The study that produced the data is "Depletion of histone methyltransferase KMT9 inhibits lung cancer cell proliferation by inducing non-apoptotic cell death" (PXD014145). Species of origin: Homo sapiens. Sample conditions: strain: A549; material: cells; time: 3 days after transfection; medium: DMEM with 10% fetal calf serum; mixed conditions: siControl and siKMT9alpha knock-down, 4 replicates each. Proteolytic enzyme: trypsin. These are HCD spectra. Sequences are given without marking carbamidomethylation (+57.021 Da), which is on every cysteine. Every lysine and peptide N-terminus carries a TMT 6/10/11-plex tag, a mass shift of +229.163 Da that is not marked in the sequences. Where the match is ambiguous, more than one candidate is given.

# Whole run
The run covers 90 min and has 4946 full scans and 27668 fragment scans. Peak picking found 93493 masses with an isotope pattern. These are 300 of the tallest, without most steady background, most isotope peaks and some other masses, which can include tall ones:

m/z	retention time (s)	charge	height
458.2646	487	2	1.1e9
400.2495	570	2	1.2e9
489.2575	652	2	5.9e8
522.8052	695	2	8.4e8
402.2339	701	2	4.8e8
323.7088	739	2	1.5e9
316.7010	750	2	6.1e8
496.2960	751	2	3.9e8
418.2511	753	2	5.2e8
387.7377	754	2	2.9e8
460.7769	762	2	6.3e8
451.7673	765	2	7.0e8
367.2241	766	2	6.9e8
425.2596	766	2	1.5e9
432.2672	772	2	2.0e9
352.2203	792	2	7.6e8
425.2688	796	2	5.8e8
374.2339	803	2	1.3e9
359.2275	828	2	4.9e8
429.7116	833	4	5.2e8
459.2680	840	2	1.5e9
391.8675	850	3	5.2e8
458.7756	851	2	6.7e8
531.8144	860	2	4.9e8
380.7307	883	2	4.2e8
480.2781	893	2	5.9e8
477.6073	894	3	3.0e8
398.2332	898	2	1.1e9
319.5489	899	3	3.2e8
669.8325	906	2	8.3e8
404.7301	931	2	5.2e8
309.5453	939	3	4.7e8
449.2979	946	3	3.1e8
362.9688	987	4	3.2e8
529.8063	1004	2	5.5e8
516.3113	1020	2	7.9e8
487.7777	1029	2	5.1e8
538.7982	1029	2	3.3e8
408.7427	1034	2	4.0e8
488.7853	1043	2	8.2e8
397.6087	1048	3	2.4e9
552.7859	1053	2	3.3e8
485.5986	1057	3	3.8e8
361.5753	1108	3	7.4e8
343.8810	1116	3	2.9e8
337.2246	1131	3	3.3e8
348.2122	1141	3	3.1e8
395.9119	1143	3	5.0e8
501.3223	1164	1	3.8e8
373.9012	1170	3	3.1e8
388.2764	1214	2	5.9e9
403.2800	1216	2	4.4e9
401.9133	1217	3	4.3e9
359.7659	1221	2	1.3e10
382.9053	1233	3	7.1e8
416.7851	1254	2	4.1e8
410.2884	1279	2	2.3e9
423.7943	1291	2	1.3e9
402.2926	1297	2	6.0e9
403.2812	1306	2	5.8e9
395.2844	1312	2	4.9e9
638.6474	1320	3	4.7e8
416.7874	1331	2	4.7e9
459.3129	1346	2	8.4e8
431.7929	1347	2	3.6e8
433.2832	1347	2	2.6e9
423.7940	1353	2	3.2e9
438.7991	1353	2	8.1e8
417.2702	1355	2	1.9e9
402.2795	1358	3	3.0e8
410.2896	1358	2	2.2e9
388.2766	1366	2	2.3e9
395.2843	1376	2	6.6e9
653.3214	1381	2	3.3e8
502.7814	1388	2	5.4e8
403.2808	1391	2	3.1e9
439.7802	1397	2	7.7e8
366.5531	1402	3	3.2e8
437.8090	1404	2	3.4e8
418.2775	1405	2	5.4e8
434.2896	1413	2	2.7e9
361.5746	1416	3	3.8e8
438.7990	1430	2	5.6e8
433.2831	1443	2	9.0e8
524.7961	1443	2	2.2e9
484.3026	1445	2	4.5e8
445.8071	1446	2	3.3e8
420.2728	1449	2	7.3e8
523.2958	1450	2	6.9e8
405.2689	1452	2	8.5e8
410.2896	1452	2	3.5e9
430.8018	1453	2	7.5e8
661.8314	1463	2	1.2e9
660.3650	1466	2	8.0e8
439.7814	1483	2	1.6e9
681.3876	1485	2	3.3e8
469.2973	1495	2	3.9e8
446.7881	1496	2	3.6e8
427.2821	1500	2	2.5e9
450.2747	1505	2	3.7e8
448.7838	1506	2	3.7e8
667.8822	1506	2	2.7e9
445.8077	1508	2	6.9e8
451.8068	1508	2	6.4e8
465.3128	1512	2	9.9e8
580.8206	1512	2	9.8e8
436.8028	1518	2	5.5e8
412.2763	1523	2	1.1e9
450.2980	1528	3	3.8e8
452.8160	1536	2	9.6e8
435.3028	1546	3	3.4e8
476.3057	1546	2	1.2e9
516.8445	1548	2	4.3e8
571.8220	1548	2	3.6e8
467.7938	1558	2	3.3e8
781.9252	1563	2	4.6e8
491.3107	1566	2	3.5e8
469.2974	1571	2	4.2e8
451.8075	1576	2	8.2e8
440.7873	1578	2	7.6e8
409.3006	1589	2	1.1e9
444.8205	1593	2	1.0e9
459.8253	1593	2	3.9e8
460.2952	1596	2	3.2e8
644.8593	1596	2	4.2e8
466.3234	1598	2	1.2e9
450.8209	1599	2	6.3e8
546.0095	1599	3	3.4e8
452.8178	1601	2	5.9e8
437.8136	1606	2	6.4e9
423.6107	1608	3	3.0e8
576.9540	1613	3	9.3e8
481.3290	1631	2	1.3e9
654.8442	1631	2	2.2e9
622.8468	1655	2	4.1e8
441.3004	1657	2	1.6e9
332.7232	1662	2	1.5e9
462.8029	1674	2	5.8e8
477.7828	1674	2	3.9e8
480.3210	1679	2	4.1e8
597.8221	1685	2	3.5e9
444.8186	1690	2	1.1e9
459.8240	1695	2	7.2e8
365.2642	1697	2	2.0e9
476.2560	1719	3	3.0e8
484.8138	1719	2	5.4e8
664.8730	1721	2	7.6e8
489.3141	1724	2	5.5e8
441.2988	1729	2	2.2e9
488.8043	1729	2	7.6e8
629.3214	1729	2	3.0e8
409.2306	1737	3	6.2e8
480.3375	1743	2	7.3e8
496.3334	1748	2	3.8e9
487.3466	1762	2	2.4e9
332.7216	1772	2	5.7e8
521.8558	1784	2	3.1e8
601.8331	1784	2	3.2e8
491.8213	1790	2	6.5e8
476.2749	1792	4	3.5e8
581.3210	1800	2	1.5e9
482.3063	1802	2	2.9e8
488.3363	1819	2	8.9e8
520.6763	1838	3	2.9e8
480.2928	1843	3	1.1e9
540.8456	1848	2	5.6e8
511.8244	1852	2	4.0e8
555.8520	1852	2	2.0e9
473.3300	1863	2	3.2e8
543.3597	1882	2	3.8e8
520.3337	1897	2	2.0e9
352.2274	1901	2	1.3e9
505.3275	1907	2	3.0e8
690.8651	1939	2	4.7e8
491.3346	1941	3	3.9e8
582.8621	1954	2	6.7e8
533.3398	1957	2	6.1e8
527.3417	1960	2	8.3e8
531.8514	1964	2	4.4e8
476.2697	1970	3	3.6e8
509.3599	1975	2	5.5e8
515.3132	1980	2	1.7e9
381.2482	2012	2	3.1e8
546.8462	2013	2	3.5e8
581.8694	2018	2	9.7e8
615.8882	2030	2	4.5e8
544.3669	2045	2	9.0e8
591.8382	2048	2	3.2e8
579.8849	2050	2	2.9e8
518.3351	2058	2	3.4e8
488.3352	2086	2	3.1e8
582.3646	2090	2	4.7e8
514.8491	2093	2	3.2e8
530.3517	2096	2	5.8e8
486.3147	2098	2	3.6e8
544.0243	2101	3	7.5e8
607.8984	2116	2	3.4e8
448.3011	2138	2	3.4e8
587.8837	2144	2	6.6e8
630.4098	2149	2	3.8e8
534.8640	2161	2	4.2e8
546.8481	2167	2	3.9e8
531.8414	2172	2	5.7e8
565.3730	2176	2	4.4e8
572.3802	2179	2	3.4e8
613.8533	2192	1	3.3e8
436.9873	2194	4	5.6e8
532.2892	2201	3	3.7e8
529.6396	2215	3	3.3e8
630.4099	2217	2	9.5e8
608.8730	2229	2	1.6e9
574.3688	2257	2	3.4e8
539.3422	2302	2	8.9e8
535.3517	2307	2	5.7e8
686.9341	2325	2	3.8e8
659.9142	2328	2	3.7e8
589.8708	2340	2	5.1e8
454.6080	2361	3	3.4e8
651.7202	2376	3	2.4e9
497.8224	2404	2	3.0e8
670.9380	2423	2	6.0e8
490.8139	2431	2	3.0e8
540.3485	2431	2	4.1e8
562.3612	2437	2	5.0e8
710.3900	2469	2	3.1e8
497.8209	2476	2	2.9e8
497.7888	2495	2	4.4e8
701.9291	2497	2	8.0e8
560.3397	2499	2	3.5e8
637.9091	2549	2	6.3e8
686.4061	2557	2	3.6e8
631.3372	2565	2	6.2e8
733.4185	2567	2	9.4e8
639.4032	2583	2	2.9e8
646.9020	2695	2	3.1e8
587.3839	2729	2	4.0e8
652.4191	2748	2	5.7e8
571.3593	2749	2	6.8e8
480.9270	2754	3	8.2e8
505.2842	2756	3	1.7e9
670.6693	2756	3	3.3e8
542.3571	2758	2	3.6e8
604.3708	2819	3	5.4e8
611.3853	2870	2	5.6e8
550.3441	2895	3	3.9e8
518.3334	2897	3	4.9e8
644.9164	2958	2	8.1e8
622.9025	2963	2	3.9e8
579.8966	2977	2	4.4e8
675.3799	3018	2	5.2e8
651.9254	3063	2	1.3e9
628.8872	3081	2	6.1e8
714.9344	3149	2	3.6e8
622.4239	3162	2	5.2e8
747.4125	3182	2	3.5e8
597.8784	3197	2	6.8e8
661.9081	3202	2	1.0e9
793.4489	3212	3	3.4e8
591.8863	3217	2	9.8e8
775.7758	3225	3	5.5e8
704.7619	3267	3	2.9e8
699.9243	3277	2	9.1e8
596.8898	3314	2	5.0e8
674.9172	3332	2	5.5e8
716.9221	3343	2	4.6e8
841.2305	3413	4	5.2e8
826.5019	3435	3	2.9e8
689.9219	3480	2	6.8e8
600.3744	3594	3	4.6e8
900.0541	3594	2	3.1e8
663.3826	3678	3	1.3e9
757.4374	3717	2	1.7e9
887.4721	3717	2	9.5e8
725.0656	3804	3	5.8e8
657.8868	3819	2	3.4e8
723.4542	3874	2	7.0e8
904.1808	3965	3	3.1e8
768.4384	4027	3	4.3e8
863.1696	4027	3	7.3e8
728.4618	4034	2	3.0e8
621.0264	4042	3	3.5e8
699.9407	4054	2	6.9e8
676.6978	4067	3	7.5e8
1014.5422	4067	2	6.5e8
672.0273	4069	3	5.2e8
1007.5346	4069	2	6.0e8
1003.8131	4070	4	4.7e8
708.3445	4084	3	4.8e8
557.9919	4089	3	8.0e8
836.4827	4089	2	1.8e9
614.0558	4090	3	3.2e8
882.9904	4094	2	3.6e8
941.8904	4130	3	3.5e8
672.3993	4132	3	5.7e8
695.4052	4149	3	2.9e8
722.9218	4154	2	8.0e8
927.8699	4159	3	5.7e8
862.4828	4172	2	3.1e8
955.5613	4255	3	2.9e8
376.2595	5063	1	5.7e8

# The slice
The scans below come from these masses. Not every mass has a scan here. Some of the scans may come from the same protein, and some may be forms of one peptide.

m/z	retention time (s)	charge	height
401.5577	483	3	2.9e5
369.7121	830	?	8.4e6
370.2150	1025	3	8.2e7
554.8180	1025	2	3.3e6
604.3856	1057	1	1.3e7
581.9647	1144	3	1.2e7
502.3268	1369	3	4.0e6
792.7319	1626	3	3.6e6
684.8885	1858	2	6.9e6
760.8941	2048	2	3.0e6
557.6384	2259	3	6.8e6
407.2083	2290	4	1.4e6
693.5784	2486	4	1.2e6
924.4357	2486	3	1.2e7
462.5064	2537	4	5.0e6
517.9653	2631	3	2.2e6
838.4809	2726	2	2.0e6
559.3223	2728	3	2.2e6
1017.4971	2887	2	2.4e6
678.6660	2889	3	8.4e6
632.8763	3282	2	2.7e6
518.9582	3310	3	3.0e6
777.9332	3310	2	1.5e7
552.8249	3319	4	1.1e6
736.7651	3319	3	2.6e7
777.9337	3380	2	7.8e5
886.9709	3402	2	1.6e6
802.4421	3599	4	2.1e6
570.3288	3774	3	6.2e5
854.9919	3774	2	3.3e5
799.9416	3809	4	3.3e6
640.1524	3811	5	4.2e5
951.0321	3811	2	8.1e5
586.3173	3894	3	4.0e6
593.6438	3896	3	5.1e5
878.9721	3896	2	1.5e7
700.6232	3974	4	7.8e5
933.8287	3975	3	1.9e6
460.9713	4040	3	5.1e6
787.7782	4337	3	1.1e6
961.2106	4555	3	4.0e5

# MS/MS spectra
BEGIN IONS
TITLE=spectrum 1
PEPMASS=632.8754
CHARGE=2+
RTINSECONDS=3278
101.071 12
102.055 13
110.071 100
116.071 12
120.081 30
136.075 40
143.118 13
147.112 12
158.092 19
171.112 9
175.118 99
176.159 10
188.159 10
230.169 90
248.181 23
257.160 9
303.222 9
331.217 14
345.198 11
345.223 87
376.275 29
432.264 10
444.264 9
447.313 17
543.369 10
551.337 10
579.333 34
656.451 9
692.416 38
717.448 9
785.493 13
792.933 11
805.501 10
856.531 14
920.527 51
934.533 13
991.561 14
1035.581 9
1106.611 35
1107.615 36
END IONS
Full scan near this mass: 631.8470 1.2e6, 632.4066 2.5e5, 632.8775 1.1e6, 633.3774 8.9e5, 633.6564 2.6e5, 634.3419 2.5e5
Peptide matches:
1. TTFLLDAVR (0.99)
Assignments: Imm-F at 120.081; internal-AV-CO at 143.118; y1-NH3 at 158.092; internal-AV at 171.112; y1 at 175.118; tag ion at 230.169; y2-NH3 at 257.160; a1 at 303.222; b1 at 331.217; y3 at 345.223; b2 at 432.264; a3 at 551.337; b3 at 579.333; b4 at 692.416; b5 at 805.501; b6 at 920.527; y8 at 934.533; b7 at 991.561

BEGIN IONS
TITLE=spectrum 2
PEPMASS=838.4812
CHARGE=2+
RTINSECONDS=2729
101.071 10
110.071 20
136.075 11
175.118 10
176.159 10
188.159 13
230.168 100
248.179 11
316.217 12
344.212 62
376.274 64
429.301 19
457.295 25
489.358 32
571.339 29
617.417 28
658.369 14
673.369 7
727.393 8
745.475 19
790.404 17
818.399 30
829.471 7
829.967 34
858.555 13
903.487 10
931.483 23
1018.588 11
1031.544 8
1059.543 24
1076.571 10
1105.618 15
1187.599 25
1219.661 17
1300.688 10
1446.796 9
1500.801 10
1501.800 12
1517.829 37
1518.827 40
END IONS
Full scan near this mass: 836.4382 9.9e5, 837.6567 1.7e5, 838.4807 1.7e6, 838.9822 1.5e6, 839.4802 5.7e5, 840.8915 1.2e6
Peptide matches:
1. NLNSCLQQLK (0.99)
Assignments: Imm-Q at 101.071; tag ion at 230.168; a1 at 316.217; b1 at 344.212; y1 at 376.274; a2 at 429.301; b2 at 457.295; y2 at 489.358; b3 at 571.339; y3 at 617.417; b4 at 658.369; y4 at 745.475; a5 at 790.404; b5 at 818.399; parent-H2O++ at 829.471; parent-NH3++ at 829.967; y5 at 858.555; a6 at 903.487; b6 at 931.483; y6 at 1018.588; a7 at 1031.544; b7 at 1059.543; y7 at 1105.618; b8 at 1187.599; y8 at 1219.661; b9 at 1300.688

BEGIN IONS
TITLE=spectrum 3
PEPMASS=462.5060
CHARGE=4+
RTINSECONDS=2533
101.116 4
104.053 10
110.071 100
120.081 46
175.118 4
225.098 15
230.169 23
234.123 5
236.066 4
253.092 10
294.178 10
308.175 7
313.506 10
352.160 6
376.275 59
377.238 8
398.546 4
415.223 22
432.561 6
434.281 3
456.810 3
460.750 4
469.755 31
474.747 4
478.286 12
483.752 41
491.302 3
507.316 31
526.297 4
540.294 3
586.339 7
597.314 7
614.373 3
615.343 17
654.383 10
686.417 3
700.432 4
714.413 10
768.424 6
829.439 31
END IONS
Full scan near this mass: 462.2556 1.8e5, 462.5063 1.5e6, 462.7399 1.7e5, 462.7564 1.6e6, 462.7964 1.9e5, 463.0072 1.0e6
Peptide matches:
1. FTHVDHINFMK (0.99)
Assignments: Imm-M at 104.053; Imm-H at 110.071; Imm-F at 120.081; internal-DH-CO at 225.098; tag ion at 230.169; internal-DH at 253.092; b3++ at 308.175; internal-HVD at 352.160; y1 at 376.275; b1 at 377.238; b8+++ at 398.546; b5++ at 415.223; b6-H2O++ at 474.747; b2 at 478.286; b6++ at 483.752; y2 at 507.316; b7++ at 540.294; b8++ at 597.314; b3 at 615.343; y3 at 654.383; a4 at 686.417; b4 at 714.413; y4 at 768.424; b5 at 829.439

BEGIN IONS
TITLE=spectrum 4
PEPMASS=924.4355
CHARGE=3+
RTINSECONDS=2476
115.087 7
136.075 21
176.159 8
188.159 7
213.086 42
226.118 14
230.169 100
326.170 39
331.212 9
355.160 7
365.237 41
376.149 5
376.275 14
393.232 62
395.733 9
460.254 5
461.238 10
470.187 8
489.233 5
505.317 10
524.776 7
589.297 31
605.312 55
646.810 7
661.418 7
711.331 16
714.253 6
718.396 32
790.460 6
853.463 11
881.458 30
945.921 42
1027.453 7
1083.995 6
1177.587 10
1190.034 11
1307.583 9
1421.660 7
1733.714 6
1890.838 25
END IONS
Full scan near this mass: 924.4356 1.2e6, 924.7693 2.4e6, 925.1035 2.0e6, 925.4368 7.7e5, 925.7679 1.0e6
Peptide matches:
1. YPDLYPQEDEDEEEEREK (0.99)
Assignments: Imm-Y at 136.075; internal-PD at 213.086; internal-PQ at 226.118; tag ion at 230.169; internal-PDL at 326.170; y3++ at 331.212; internal-PQE at 355.160; a1 at 365.237; y1 at 376.275; b1 at 393.232; y4++ at 395.733; y5++ at 460.254; internal-PQED at 470.187; internal-PDLY at 489.233; y2 at 505.317; y6++ at 524.776; y7++ at 589.297; b3 at 605.312; y8++ at 646.810; y3 at 661.418; y9++ at 711.331; internal-PQEDED at 714.253; b4 at 718.396; y4 at 790.460; a5 at 853.463; b5 at 881.458; y13++ at 945.921; y14++ at 1027.453; y15++ at 1083.995; y7 at 1177.587; y17++ at 1190.034; y9 at 1421.660; y13 at 1890.838

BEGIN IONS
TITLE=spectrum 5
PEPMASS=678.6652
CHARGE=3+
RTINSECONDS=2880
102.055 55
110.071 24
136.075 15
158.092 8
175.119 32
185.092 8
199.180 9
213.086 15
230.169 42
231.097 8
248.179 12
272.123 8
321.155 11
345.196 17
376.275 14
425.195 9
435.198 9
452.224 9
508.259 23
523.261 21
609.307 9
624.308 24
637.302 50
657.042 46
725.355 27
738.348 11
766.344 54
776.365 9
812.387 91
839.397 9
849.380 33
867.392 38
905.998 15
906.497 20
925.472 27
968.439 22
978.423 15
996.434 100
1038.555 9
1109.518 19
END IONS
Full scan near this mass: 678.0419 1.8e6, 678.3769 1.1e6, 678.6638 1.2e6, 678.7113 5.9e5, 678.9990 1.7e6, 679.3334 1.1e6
Peptide matches:
1. DYEETELISTTANYR (0.99)
Assignments: Imm-E at 102.055; Imm-Y at 136.075; y1-NH3 at 158.092; y1 at 175.119; internal-ET-H2O at 213.086; tag ion at 230.169; internal-ET at 231.097; y2-NH3 at 321.155; b1 at 345.196; y3-NH3 at 435.198; y3 at 452.224; b2 at 508.259; y4 at 523.261; a3 at 609.307; y5 at 624.308; b3 at 637.302; y6 at 725.355; a4 at 738.348; b4 at 766.344; y7 at 812.387; a5 at 839.397; b5-H2O at 849.380; b5 at 867.392; y8 at 925.472; a6 at 968.439; b6-H2O at 978.423; b6 at 996.434; y9 at 1038.555; b7 at 1109.518

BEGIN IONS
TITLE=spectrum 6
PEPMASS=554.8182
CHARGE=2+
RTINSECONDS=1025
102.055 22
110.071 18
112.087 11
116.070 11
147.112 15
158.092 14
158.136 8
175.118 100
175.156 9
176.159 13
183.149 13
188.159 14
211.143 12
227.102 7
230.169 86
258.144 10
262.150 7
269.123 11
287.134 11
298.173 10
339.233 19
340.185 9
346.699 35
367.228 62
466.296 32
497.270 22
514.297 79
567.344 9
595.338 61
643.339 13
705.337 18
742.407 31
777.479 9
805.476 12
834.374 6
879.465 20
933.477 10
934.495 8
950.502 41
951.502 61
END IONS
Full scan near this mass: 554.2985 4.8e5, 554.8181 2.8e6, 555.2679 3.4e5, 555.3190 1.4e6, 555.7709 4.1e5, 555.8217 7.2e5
Peptide matches:
1. HVEPLER (0.99)
Assignments: Imm-E at 102.055; Imm-H at 110.071; Imm-R-NH3 at 112.087; y1-NH3 at 158.092; y1 at 175.118; internal-PL-CO at 183.149; internal-PL at 211.143; internal-EP at 227.102; tag ion at 230.169; y2-NH3 at 287.134; a1 at 339.233; internal-EPL at 340.185; b4++ at 346.699; b1 at 367.228; b2 at 466.296; y4-NH3 at 497.270; y4 at 514.297; a3 at 567.344; b3 at 595.338; y5 at 643.339; y6 at 742.407; a5 at 777.479; b5 at 805.476

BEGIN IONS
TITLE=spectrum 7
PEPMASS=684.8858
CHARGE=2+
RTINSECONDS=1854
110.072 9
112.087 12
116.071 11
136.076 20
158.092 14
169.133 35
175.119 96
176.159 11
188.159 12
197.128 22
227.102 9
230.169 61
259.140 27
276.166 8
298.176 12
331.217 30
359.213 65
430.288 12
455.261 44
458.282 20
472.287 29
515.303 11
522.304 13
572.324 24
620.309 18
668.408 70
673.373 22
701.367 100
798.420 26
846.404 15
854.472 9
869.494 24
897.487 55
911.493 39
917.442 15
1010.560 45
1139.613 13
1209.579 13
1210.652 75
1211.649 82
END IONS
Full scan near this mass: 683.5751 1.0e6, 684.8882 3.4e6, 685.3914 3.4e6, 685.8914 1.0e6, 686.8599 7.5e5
Peptide matches:
1. EVGGEPVPVTR (0.99)
Assignments: Imm-R-NH3 at 112.087; y1-NH3 at 158.092; internal-PV-CO at 169.133; y1 at 175.119; internal-PV at 197.128; internal-EP at 227.102; tag ion at 230.169; y2-NH3 at 259.140; y2 at 276.166; internal-PVT at 298.176; a1 at 331.217; b1 at 359.213; a2 at 430.288; y4-NH3 at 455.261; b2 at 458.282; y4 at 472.287; b3 at 515.303; b4 at 572.324; y6 at 668.408; a5 at 673.373; b5 at 701.367; b6 at 798.420; y8 at 854.472; a7 at 869.494; b7 at 897.487; y9 at 911.493; y10 at 1010.560

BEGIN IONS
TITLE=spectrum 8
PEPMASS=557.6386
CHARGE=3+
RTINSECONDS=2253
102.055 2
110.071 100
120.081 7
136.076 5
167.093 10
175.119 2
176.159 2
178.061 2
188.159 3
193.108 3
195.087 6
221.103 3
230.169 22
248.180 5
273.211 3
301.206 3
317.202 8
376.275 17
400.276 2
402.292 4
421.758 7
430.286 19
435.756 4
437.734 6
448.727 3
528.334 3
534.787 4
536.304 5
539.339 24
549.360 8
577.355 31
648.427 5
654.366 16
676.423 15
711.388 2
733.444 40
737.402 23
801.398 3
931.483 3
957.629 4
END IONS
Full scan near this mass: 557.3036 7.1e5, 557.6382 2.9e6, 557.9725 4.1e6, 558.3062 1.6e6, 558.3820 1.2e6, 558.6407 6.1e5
Peptide matches:
1. SLFVGHM(ox)DYK (0.99)
Assignments: Imm-H at 110.071; Imm-F at 120.081; Imm-Y at 136.076; internal-GH-CO at 167.093; internal-GH at 195.087; tag ion at 230.169; b1 at 317.202; y1 at 376.275; a2 at 402.292; b2 at 430.286; b6++ at 435.756; parent-CH4SO+++ at 536.304; y2 at 539.339; a3 at 549.360; b3 at 577.355; a4 at 648.427; y3 at 654.366; b4 at 676.423; b5 at 733.444; y4-CH4SO at 737.402; y4 at 801.398; y6-CH4SO at 931.483

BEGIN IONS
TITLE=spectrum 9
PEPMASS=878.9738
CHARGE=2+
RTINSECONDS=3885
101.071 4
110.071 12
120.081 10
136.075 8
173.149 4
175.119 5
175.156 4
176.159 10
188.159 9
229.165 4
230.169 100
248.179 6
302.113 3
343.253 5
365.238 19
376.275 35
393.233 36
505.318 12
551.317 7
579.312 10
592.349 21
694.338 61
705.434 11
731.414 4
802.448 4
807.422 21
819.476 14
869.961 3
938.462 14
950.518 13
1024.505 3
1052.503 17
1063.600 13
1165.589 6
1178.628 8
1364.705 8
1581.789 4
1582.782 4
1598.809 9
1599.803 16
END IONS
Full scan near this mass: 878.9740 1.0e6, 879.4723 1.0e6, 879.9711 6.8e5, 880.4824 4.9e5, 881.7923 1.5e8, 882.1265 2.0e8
Peptide matches:
1. YWDLMNLSEK (0.99)
Assignments: Imm-Y at 136.075; tag ion at 230.169; internal-WD at 302.113; a1 at 365.238; y1 at 376.275; b1 at 393.233; y2 at 505.318; a2 at 551.317; b2 at 579.312; y3 at 592.349; b3 at 694.338; y4 at 705.434; y5-NH3 at 802.448; b4 at 807.422; y5 at 819.476; parent-H2O++ at 869.961; b5 at 938.462; y6 at 950.518; a6 at 1024.505; b6 at 1052.503; y7 at 1063.600; b7 at 1165.589; y8 at 1178.628; y9 at 1364.705

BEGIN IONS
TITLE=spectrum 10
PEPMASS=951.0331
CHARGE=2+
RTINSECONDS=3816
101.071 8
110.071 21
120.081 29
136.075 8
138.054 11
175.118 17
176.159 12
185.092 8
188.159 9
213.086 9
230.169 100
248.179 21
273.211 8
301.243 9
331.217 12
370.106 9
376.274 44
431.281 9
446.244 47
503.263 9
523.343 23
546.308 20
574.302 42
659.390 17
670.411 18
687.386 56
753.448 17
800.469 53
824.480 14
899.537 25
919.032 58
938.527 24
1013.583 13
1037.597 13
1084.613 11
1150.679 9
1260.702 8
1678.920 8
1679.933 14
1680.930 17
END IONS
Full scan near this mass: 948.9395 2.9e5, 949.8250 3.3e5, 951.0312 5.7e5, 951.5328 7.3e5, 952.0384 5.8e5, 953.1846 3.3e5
Peptide matches:
1. TDGALLVNAM(ox)FFK (0.99)
Assignments: Imm-F at 120.081; tag ion at 230.169; b1 at 331.217; y1 at 376.274; b2 at 446.244; b3 at 503.263; y2 at 523.343; a4 at 546.308; b4 at 574.302; a5 at 659.390; y3 at 670.411; b5 at 687.386; y4-CH4SO at 753.448; b6 at 800.469; y5-CH4SO at 824.480; b7 at 899.537; parent-CH4SO++ at 919.032; y6-CH4SO at 938.527; b8 at 1013.583; y7-CH4SO at 1037.597; b9 at 1084.613; y8-CH4SO at 1150.679

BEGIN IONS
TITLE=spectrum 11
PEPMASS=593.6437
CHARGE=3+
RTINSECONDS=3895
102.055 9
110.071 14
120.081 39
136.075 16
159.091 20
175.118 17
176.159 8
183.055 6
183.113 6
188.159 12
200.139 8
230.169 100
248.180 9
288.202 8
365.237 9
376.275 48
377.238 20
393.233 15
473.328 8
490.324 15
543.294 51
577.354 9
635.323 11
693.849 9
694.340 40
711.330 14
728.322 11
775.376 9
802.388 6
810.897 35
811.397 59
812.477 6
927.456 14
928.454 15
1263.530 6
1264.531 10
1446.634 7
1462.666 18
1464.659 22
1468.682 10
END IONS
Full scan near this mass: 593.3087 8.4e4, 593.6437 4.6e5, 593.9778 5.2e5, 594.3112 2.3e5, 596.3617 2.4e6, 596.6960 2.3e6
Peptide matches: not identified

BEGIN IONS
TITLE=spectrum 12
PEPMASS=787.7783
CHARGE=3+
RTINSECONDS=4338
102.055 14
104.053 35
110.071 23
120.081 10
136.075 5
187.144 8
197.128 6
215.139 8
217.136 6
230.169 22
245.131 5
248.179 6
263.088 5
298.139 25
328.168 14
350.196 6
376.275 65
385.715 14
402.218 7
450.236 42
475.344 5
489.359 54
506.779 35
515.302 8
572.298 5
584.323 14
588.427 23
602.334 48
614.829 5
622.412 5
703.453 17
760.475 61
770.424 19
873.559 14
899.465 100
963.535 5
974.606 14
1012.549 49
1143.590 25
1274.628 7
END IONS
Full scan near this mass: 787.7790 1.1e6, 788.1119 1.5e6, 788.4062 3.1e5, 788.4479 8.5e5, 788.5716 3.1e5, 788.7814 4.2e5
Peptide matches:
1. GDLSPAELMMLTIGDVIK (0.99)
Assignments: Imm-E at 102.055; Imm-M at 104.053; internal-LT-CO at 187.144; internal-LT-H2O at 197.128; internal-LT at 215.139; internal-LM-CO at 217.136; tag ion at 230.169; internal-LM at 245.131; internal-MM at 263.088; internal-PAE at 298.139; y1 at 376.275; b2 at 402.218; y2 at 489.359; b3 at 515.302; b4-H2O at 584.323; y3 at 588.427; b4 at 602.334; y4 at 703.453; y5 at 760.475; b6 at 770.424; y6 at 873.559; b7 at 899.465; y7 at 974.606; b8 at 1012.549; b9 at 1143.590; b10 at 1274.628

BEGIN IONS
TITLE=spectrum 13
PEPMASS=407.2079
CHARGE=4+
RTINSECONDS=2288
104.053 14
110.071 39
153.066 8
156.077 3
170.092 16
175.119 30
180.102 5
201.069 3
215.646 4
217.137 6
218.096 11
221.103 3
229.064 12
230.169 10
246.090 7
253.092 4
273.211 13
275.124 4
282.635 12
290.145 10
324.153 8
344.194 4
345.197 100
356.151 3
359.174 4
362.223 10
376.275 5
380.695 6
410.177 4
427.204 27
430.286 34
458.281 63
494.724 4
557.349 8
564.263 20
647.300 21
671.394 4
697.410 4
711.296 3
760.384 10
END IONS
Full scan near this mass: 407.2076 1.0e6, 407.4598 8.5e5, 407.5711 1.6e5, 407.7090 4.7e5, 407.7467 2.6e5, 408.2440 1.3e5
Peptide matches:
1. DIVNMLM(ox)HHDR (0.98)
Assignments: Imm-M at 104.053; Imm-H at 110.071; y1 at 175.119; internal-NM-CO at 218.096; tag ion at 230.169; internal-NM at 246.090; internal-HD at 253.092; internal-HH at 275.124; y4++ at 282.635; y2 at 290.145; y5-CH4SO++ at 324.153; b1 at 345.197; y5++ at 356.151; internal-NML at 359.174; y3-NH3 at 410.177; y3 at 427.204; a2 at 430.286; b2 at 458.281; b3 at 557.349; y4 at 564.263; y5-CH4SO at 647.300; b4 at 671.394; y5 at 711.296; y6-CH4SO at 760.384

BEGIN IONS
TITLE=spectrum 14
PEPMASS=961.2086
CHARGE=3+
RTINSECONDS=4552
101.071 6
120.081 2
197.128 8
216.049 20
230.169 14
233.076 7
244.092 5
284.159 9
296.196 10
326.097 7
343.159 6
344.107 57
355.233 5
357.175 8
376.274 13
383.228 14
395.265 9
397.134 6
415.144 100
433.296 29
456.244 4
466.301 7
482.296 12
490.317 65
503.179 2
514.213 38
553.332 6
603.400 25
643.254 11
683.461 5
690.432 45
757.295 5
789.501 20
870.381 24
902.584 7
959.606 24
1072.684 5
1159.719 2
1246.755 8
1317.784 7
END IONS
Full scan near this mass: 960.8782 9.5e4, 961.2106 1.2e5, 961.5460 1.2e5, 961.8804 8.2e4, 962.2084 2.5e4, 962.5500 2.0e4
Peptide matches: no reliable match

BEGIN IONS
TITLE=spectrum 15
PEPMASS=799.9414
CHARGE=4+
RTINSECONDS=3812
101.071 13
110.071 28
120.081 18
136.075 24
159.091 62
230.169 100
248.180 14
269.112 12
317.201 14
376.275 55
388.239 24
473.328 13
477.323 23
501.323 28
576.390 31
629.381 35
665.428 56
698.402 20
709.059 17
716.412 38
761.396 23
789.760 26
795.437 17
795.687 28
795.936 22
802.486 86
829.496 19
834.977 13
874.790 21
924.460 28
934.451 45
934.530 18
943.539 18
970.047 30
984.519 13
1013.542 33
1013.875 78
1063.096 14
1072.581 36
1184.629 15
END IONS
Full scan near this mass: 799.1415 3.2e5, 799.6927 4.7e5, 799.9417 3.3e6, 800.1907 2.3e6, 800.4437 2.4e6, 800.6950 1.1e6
Peptide matches:
1. SALQSINEWAAQTTDGKLPEVTK, carrying a sodium ion in place of a proton (+21.982 Da) at an undetermined site (0.90)
Assignments: Imm-Q at 101.071; Imm-W at 159.091; tag ion at 230.169; b1 at 317.201; y1 at 376.275; b2 at 388.239; a3 at 473.328; y2 at 477.323; b3 at 501.323; y3 at 576.390; b4 at 629.381; y8++ at 665.428; b5-H2O at 698.402; y15+++ at 709.059; b5 at 716.412; parent-H2O++++ at 795.437; parent-NH3++++ at 795.687; parent-NH3++++ iso1 at 795.936; y5 at 802.486; b6 at 829.496; y11++ at 834.977; y13++ at 934.530; b7 at 943.539; y14++ at 970.047; b8 at 1072.581; y17++ at 1184.629

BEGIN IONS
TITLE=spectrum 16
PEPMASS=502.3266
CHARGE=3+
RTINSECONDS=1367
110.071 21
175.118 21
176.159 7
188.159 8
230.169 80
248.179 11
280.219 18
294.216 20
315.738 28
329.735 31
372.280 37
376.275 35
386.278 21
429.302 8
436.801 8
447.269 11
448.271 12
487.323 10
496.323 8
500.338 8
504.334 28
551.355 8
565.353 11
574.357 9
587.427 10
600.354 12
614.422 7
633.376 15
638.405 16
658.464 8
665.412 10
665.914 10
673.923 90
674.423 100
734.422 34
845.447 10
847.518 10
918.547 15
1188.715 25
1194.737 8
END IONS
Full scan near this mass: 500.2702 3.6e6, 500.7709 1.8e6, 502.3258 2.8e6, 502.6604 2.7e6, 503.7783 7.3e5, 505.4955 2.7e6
Peptide matches:
1. KAITEQK (0.99)
Assignments: tag ion at 230.169; b1++ at 294.216; b2++ at 329.735; y1 at 376.275; b3++ at 386.278; b4++ at 436.801; parent-H2O+++ at 496.323; y2 at 504.334; b6++ at 565.353; b1 at 587.427; y3 at 633.376; b2 at 658.464; y4 at 734.422; y6 at 918.547

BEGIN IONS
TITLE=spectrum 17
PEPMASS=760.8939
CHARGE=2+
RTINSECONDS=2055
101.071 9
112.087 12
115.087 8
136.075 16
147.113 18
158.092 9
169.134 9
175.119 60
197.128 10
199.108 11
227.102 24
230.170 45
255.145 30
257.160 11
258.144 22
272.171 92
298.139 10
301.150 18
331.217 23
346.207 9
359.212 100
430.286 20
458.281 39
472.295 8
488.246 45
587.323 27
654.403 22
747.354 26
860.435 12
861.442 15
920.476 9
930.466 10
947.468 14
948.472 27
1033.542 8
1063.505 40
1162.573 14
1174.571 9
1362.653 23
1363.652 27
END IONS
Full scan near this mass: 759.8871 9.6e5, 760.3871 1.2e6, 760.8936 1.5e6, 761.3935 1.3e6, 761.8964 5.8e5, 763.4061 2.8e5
Peptide matches:
1. EVPVYTDSEPR (0.99)
Assignments: Imm-R-NH3 at 112.087; Imm-Y at 136.075; y1-NH3 at 158.092; internal-VP-CO at 169.134; y1 at 175.119; internal-VP at 197.128; internal-EP-CO at 199.108; internal-EP at 227.102; tag ion at 230.170; y2-NH3 at 255.145; y2 at 272.171; a1 at 331.217; b1 at 359.212; a2 at 430.286; b2 at 458.281; y4 at 488.246; b4 at 654.403; b7 at 1033.542; y9 at 1063.505; y10 at 1162.573

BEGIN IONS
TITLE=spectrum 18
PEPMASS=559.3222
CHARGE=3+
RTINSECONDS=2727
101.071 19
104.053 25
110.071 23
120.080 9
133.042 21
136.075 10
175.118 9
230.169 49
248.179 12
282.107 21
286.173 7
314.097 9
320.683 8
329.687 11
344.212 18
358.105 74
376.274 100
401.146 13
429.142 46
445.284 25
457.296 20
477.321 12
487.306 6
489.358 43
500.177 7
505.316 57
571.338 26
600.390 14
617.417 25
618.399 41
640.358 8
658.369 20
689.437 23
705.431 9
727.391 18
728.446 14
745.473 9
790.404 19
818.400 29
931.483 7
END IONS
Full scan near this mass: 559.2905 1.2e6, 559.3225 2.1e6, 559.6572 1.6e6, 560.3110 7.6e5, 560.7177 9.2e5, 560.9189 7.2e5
Same neutral mass as scan 2, in a different charge state and at about the same time. Recurring here: scan 2's b3, b4, b5, b6, y1, y2, y3 and y4.
Peptide matches:
1. NLNSCLQQLK (0.99)
Assignments: Imm-Q at 101.071; Imm-C(cam) at 133.042; tag ion at 230.169; b1 at 344.212; y1 at 376.274; b2 at 457.296; y2 at 489.358; b3 at 571.338; y3-NH3 at 600.390; y3 at 617.417; b4-H2O at 640.358; b4 at 658.369; y4-NH3 at 728.446; y4 at 745.473; a5 at 790.404; b5 at 818.400; b6 at 931.483

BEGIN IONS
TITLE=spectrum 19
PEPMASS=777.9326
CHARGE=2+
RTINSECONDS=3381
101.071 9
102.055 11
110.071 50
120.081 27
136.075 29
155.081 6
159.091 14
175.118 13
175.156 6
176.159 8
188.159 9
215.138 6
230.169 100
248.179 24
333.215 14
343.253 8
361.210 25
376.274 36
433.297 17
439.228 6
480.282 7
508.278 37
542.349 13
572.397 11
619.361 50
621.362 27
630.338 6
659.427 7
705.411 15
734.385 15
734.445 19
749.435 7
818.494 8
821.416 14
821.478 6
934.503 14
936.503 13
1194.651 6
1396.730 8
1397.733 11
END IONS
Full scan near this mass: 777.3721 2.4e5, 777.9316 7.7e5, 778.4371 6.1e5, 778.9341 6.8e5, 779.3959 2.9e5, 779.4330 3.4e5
Peptide matches:
1. MFILSDGEGK (0.99)
Assignments: Imm-E at 102.055; Imm-F at 120.081; tag ion at 230.169; a1 at 333.215; b1 at 361.210; y1 at 376.274; y2 at 433.297; a2 at 480.282; b2 at 508.278; y4 at 619.361; b3 at 621.362; y5 at 734.385; b4 at 734.445; y6 at 821.416; b5 at 821.478; y7 at 934.503; b6 at 936.503; y9 at 1194.651

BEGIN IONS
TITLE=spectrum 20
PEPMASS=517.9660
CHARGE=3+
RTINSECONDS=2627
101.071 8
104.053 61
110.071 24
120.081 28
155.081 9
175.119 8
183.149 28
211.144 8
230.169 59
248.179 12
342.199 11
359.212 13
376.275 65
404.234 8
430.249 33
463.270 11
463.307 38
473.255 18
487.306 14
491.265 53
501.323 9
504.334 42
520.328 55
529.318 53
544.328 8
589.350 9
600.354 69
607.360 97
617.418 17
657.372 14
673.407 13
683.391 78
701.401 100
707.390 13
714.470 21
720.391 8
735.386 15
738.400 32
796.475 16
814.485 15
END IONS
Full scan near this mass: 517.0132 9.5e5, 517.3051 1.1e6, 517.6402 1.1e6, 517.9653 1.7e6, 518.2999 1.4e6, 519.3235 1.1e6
Peptide matches:
1. EAVATIMSGSK (0.99)
Assignments: Imm-M at 104.053; tag ion at 230.169; b1 at 359.212; y1 at 376.275; b2 at 430.249; y2 at 463.307; a3 at 501.323; y3 at 520.328; b3 at 529.318; y4-H2O at 589.350; b4 at 600.354; y4 at 607.360; a5 at 673.407; b5-H2O at 683.391; b5 at 701.401; y5-H2O at 720.391; y5 at 738.400; b6-H2O at 796.475; b6 at 814.485

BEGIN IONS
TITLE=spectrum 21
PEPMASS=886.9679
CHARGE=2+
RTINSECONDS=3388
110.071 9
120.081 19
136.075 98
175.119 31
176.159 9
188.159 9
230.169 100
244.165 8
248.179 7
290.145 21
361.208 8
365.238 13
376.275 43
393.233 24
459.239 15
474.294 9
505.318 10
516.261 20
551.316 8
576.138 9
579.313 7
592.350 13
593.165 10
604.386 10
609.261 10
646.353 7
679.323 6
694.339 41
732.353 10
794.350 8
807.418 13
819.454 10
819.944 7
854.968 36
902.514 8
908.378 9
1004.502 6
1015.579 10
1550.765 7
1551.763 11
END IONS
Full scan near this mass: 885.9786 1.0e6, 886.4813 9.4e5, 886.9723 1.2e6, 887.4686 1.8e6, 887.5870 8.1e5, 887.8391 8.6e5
Relative to scan 9, the neutral mass is about 15.99 Da heavier. The peaks in common include that scan's b1, b2, b3, b4, y1, y2 and y3.
Peptide matches:
1. YWDLM(ox)NLSEK (0.99)
Assignments: Imm-Y at 136.075; tag ion at 230.169; a1 at 365.238; y1 at 376.275; b1 at 393.233; y2 at 505.318; a2 at 551.316; b2 at 579.313; y3 at 592.350; b3 at 694.339; b4 at 807.418; parent-CH4SO++ at 854.968; y6-CH4SO at 902.514; b6-CH4SO at 1004.502

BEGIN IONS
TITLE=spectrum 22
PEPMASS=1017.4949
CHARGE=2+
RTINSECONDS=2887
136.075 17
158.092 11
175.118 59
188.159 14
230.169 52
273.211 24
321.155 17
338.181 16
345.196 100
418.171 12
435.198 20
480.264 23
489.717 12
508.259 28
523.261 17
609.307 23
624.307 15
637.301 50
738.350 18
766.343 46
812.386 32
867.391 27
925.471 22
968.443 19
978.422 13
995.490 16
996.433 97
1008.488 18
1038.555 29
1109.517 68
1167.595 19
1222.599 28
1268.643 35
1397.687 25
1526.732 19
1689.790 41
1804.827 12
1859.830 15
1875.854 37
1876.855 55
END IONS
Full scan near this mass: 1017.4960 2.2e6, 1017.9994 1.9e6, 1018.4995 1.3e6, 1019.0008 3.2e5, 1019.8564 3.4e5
The same neutral mass as scan 5, in a different charge state and at about the same time. Shared peaks include that scan's b6, b7, y1, y4, y5, y7, y8 and y9.
Peptide matches:
1. DYEETELISTTANYR (0.99)
Assignments: Imm-Y at 136.075; y1-NH3 at 158.092; y1 at 175.118; tag ion at 230.169; y2-NH3 at 321.155; y2 at 338.181; b1 at 345.196; y3-NH3 at 435.198; a2 at 480.264; b2 at 508.259; y4 at 523.261; a3 at 609.307; y5 at 624.307; b3 at 637.301; a4 at 738.350; b4 at 766.343; y7 at 812.386; b5 at 867.391; y8 at 925.471; a6 at 968.443; b6-H2O at 978.422; b6 at 996.433; parent-H2O++ at 1008.488; y9 at 1038.555; b7 at 1109.517; y10 at 1167.595; b8 at 1222.599; y11 at 1268.643; y12 at 1397.687; y13 at 1526.732; y14 at 1689.790

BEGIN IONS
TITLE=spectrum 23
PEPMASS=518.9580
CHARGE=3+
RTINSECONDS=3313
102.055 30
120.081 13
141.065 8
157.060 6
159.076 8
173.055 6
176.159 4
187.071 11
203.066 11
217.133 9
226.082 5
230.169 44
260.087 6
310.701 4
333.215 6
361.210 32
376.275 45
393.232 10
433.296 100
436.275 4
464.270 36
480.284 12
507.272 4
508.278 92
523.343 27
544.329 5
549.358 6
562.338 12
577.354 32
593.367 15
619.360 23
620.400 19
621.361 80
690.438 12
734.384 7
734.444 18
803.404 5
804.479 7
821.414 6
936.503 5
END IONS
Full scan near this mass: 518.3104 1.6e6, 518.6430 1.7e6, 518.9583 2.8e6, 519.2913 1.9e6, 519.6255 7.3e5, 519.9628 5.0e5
The same neutral mass as scan 19, at another charge. The peaks in common include that scan's b3, b4, b6, y1, y2, y4, y5 and y6.
Peptide matches:
1. MFILSDGEGK (0.99)
Assignments: Imm-E at 102.055; Imm-F at 120.081; internal-GE-CO at 159.076; internal-DG at 173.055; internal-GE at 187.071; internal-SD at 203.066; tag ion at 230.169; internal-SDG at 260.087; a1 at 333.215; b1 at 361.210; y1 at 376.275; y2 at 433.296; a2 at 480.284; b2 at 508.278; y3-H2O at 544.329; y3 at 562.338; a3 at 593.367; y4 at 619.360; b3 at 621.361; y5 at 734.384; b4 at 734.444; y6-H2O at 803.404; y6 at 821.414; b6 at 936.503

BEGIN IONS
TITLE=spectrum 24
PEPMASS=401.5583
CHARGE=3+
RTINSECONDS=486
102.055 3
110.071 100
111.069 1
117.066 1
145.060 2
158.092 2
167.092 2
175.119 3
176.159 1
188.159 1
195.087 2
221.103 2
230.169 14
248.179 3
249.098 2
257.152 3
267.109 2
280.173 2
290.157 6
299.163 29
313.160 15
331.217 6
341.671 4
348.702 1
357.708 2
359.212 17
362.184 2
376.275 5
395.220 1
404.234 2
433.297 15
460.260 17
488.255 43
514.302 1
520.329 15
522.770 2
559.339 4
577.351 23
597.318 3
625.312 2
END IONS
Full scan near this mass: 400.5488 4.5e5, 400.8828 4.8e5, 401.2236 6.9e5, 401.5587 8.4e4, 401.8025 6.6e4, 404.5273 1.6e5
Peptide matches:
1. EEHGSGK via the M+1 peak (0.99)
Assignments: Imm-E at 102.055; Imm-H at 110.071; internal-GS-CO at 117.066; internal-GS at 145.060; internal-HG-CO at 167.092; internal-HG at 195.087; tag ion at 230.169; internal-EH-H2O at 249.098; internal-EH at 267.109; y4-H2O++ at 280.173; b3++ at 313.160; a1 at 331.217; b4++ at 341.671; y5-H2O++ at 348.702; y5++ at 357.708; b1 at 359.212; y1 at 376.275; parent-H2O+++ at 395.220; y2 at 433.297; a2 at 460.260; b2 at 488.255; y3 at 520.329; y4-H2O at 559.339; y4 at 577.351; a3 at 597.318; b3 at 625.312

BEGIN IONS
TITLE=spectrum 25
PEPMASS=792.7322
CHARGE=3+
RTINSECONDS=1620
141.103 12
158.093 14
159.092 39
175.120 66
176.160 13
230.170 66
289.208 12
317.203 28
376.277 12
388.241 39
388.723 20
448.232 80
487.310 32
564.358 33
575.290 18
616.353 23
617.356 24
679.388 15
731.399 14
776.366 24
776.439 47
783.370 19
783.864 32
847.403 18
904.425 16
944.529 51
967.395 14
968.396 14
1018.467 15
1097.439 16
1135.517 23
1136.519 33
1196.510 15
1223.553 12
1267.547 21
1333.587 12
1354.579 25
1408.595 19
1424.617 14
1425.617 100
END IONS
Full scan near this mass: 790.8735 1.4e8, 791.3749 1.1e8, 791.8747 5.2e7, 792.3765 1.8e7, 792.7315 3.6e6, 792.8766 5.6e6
Peptide matches:
1. TEDSNAGNSGGNVPAPDSTK (0.90)
Assignments: tag ion at 230.170; y1 at 376.277; y5++ at 388.723; y3 at 564.358; b3 at 575.290; y4 at 679.388; b5 at 776.366; y5 at 776.439; b6 at 847.403; b7 at 904.425; y7 at 944.529; b8 at 1018.467; b12 at 1333.587

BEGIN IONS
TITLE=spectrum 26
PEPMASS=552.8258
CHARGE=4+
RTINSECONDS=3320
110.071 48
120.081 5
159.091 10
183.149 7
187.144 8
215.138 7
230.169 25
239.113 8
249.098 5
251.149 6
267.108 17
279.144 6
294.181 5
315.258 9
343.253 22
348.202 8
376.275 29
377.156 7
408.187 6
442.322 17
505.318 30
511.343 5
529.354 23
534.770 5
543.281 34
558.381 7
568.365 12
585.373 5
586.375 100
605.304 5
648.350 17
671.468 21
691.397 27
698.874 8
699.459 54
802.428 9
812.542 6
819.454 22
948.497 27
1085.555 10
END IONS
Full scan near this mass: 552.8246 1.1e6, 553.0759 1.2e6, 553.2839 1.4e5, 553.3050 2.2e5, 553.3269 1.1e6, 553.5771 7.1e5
Peptide matches:
1. IVSGIITPIHEQWEK (0.99)
Assignments: Imm-H at 110.071; Imm-W at 159.091; internal-IT-CO at 187.144; internal-IT at 215.138; tag ion at 230.169; internal-HE-CO at 239.113; internal-HE-H2O at 249.098; internal-IH at 251.149; internal-HE at 267.108; a1 at 315.258; b1 at 343.253; internal-PIH at 348.202; y1 at 376.275; b2 at 442.322; y2 at 505.318; b3-H2O at 511.343; b3 at 529.354; y6-NH3++ at 534.770; y6++ at 543.281; a4 at 558.381; b4-H2O at 568.365; b4 at 586.375; internal-PIHEQ at 605.304; y8++ at 648.350; a5 at 671.468; y3 at 691.397; y9++ at 698.874; b5 at 699.459; y4-NH3 at 802.428; b6 at 812.542; y4 at 819.454; y5 at 948.497; y6 at 1085.555

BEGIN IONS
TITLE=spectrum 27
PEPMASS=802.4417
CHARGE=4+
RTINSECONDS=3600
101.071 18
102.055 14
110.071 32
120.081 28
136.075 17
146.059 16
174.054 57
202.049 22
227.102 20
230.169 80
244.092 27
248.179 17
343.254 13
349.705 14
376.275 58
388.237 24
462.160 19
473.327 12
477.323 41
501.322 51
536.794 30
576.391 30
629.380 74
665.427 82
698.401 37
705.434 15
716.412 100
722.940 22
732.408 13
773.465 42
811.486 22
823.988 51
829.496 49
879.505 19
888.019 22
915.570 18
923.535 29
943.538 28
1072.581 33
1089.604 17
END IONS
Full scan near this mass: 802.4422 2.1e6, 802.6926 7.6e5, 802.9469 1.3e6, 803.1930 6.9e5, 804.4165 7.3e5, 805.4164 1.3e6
Compared with scan 15, this peptide measures about 10.00 Da heavier. Shared peaks include that scan's b5, b6, b7, b8, y1, y2, y3 and y8++.
Peptide matches:
1. SALQSINEW(diox)AAQTTDGKLPEVTK (0.85)
Assignments: Imm-Q at 101.071; Imm-E at 102.055; internal-PE at 227.102; tag ion at 230.169; internal-NE at 244.092; y1 at 376.275; b2 at 388.237; internal-NEW(diox) at 462.160; a3 at 473.327; y2 at 477.323; b3 at 501.322; y3 at 576.391; b4 at 629.380; y8++ at 665.427; b5-H2O at 698.401; y4 at 705.434; b5 at 716.412; y9++ at 722.940; y10++ at 773.465; b6-H2O at 811.486; y11++ at 823.988; b6 at 829.496; y12-NH3++ at 879.505; y12++ at 888.019; y6 at 915.570; y13++ at 923.535; b7 at 943.538; b8 at 1072.581

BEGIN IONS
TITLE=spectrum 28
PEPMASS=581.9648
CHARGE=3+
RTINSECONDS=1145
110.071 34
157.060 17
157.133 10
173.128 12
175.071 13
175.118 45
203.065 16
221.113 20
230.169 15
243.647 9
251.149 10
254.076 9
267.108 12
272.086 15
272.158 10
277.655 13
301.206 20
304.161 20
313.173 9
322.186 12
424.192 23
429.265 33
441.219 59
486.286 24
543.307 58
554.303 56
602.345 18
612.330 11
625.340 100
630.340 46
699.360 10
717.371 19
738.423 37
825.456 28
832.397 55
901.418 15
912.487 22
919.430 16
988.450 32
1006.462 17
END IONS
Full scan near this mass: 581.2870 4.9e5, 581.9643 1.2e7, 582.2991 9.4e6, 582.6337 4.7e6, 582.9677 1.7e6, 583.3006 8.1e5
Peptide matches:
1. AQGGSSDSSLALHER (0.99)
Assignments: Imm-H at 110.071; internal-SS-H2O at 157.060; internal-SS at 175.071; y1 at 175.118; internal-SD at 203.065; y3++ at 221.113; tag ion at 230.169; internal-LH at 251.149; internal-HE at 267.108; internal-SLA at 272.158; y4++ at 277.655; b1 at 301.206; y2 at 304.161; y5++ at 313.173; internal-ALH at 322.186; y3-NH3 at 424.192; b2 at 429.265; y3 at 441.219; b3 at 486.286; b4 at 543.307; y4 at 554.303; a5 at 602.345; b5-H2O at 612.330; y5 at 625.340; b5 at 630.340; b6-H2O at 699.360; b6 at 717.371; y6 at 738.423; y7 at 825.456; b7 at 832.397; b8-H2O at 901.418; y8 at 912.487; b8 at 919.430; b9-H2O at 988.450; b9 at 1006.462

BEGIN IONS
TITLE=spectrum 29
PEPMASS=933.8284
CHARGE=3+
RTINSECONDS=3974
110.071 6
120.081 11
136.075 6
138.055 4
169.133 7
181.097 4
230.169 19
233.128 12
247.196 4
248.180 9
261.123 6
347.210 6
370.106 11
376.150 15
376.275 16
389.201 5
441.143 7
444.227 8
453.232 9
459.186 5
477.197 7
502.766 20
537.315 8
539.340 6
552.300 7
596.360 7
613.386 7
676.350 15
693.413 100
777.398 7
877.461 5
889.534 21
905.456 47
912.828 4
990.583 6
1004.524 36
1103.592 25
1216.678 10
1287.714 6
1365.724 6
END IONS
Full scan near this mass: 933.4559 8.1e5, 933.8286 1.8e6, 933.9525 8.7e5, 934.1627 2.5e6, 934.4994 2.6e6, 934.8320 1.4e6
Peptide matches:
1. W(diox)LDTQVVLAM(ox)PYDTPVPGYK (0.85)
Assignments: Imm-Y at 136.075; tag ion at 230.169; internal-PY-CO at 233.128; internal-PY at 261.123; y4++ at 347.210; internal-PYD at 376.150; y1 at 376.275; internal-PYDT at 477.197; y2 at 539.340; y3 at 596.360; b3 at 676.350; y4 at 693.413; b4 at 777.398; a5 at 877.461; y6 at 889.534; b5 at 905.456; y7 at 990.583; b6 at 1004.524; b7 at 1103.592; b8 at 1216.678; b9 at 1287.714; y10 at 1365.724

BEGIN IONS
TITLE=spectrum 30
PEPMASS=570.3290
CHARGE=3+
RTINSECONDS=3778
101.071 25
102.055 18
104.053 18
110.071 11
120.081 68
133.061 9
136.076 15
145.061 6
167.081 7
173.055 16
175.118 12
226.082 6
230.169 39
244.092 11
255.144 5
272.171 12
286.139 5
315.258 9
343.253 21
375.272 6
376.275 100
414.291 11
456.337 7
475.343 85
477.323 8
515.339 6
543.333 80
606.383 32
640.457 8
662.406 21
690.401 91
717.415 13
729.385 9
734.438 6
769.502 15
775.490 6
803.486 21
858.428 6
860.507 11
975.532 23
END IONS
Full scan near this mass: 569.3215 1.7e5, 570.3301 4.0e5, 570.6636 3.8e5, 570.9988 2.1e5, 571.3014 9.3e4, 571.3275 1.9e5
Peptide matches:
1. LAEFLGDQMVK (0.99)
Assignments: Imm-Q at 101.071; Imm-E at 102.055; Imm-M at 104.053; Imm-F at 120.081; internal-GD-CO at 145.061; internal-GD at 173.055; tag ion at 230.169; internal-DQ at 244.092; internal-LGD at 286.139; a1 at 315.258; b1 at 343.253; y1 at 376.275; b2 at 414.291; y2 at 475.343; a3 at 515.339; b3 at 543.333; y3 at 606.383; a4 at 662.406; b4 at 690.401; y4-NH3 at 717.415; y4 at 734.438; a5 at 775.490; b5 at 803.486; b6 at 860.507; b7 at 975.532

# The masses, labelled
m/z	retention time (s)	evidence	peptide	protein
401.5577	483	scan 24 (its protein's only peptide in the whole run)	EEHGSGK via the M+1 peak	ELP3 (rests on one peptide)
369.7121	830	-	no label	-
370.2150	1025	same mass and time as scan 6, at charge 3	HVEPLER	SERPINH1
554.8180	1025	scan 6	HVEPLER	SERPINH1
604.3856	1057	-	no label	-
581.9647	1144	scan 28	AQGGSSDSSLALHER	GOLGA3
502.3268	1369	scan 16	KAITEQK	GOLGA3
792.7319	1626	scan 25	TEDSNAGNSGGNVPAPDSTK	GOLGA3
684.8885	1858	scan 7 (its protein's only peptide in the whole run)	EVGGEPVPVTR	CASTOR1 (rests on one peptide)
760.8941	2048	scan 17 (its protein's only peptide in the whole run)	EVPVYTDSEPR	FAM120B (rests on one peptide)
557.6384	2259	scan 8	SLFVGHM(ox)DYK	GTPBP4
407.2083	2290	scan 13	DIVNMLM(ox)HHDR	PYGB (or a close relative)
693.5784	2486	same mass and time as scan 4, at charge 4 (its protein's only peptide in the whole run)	YPDLYPQEDEDEEEEREK	CHCHD4 (rests on one peptide)
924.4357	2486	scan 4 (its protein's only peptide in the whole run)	YPDLYPQEDEDEEEEREK	CHCHD4 (rests on one peptide)
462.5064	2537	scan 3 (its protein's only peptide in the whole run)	FTHVDHINFMK	FASTKD5 (rests on one peptide)
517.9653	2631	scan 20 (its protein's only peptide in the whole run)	EAVATIMSGSK	PRC1 (rests on one peptide)
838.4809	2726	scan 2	NLNSCLQQLK	GOLGA3
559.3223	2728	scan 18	NLNSCLQQLK	GOLGA3
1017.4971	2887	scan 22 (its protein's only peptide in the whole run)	DYEETELISTTANYR	IK (rests on one peptide)
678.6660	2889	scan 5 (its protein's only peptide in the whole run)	DYEETELISTTANYR	IK (rests on one peptide)
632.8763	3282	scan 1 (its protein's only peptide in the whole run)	TTFLLDAVR	RANBP6 (rests on one peptide)
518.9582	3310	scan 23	MFILSDGEGK	RPA3
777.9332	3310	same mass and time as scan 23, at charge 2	MFILSDGEGK	RPA3
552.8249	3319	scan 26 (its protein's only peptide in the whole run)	IVSGIITPIHEQWEK	PSMF1 (rests on one peptide)
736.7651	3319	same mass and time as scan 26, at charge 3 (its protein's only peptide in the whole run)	IVSGIITPIHEQWEK	PSMF1 (rests on one peptide)
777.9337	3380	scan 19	MFILSDGEGK	RPA3
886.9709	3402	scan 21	YWDLM(ox)NLSEK	GTPBP4
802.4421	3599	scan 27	SALQSINEW(diox)AAQTTDGKLPEVTK	SERPINH1
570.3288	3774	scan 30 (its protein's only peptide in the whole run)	LAEFLGDQMVK	POLE (rests on one peptide)
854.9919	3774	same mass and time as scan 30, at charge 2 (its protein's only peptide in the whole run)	LAEFLGDQMVK	POLE (rests on one peptide)
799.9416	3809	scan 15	SALQSINEWAAQTTDGKLPEVTK plus a sodium ion in place of a proton (+21.982 Da), site not determined	SERPINH1
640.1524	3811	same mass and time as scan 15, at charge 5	SALQSINEWAAQTTDGKLPEVTK and a sodium ion in place of a proton (+21.982 Da), position not fixed by the fragments	SERPINH1
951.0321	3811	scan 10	TDGALLVNAM(ox)FFK	SERPINH1
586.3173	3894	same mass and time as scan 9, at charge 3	YWDLMNLSEK	GTPBP4
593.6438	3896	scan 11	no label	-
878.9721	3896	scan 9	YWDLMNLSEK	GTPBP4
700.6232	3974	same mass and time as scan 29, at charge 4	W(diox)LDTQVVLAM(ox)PYDTPVPGYK	PYGB
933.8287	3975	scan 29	W(diox)LDTQVVLAM(ox)PYDTPVPGYK	PYGB
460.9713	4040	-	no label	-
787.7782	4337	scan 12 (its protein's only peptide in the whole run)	GDLSPAELMMLTIGDVIK	ELP3 (rests on one peptide)
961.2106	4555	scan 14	no label	-

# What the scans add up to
- Scans 2, 16, 18, 25 and 28: 4 peptides of Golgin subfamily A member 3 (GOLGA3, Q08378). These scans cover residues 251-270, 969-975, 1029-1043 and 1427-1436 of its 1498 residues.
- Scans 6, 10, 15 and 27: 3 peptides of Serpin H1 (SERPINH1, P50454). These scans cover residues 168-190, 195-207 and 274-280 of its 418 residues.
- Scans 8, 9 and 21: 2 peptides of GTP-binding protein 4 (GTPBP4, Q9BZE4). These scans cover residues 204-213 and 416-425 of its 634 residues.
- Scans 12 and 24: 2 peptides of Elongator complex protein 3 (ELP3, Q9H9T3). These scans cover residues 7-24 and 511-517 of its 547 residues.
- Scans 13 and 29: 2 peptides of Glycogen phosphorylase, brain form (PYGB, P11216). These scans cover residues 216-235 and 761-771 of its 843 residues. 1 of the peptides could also come from a close relative.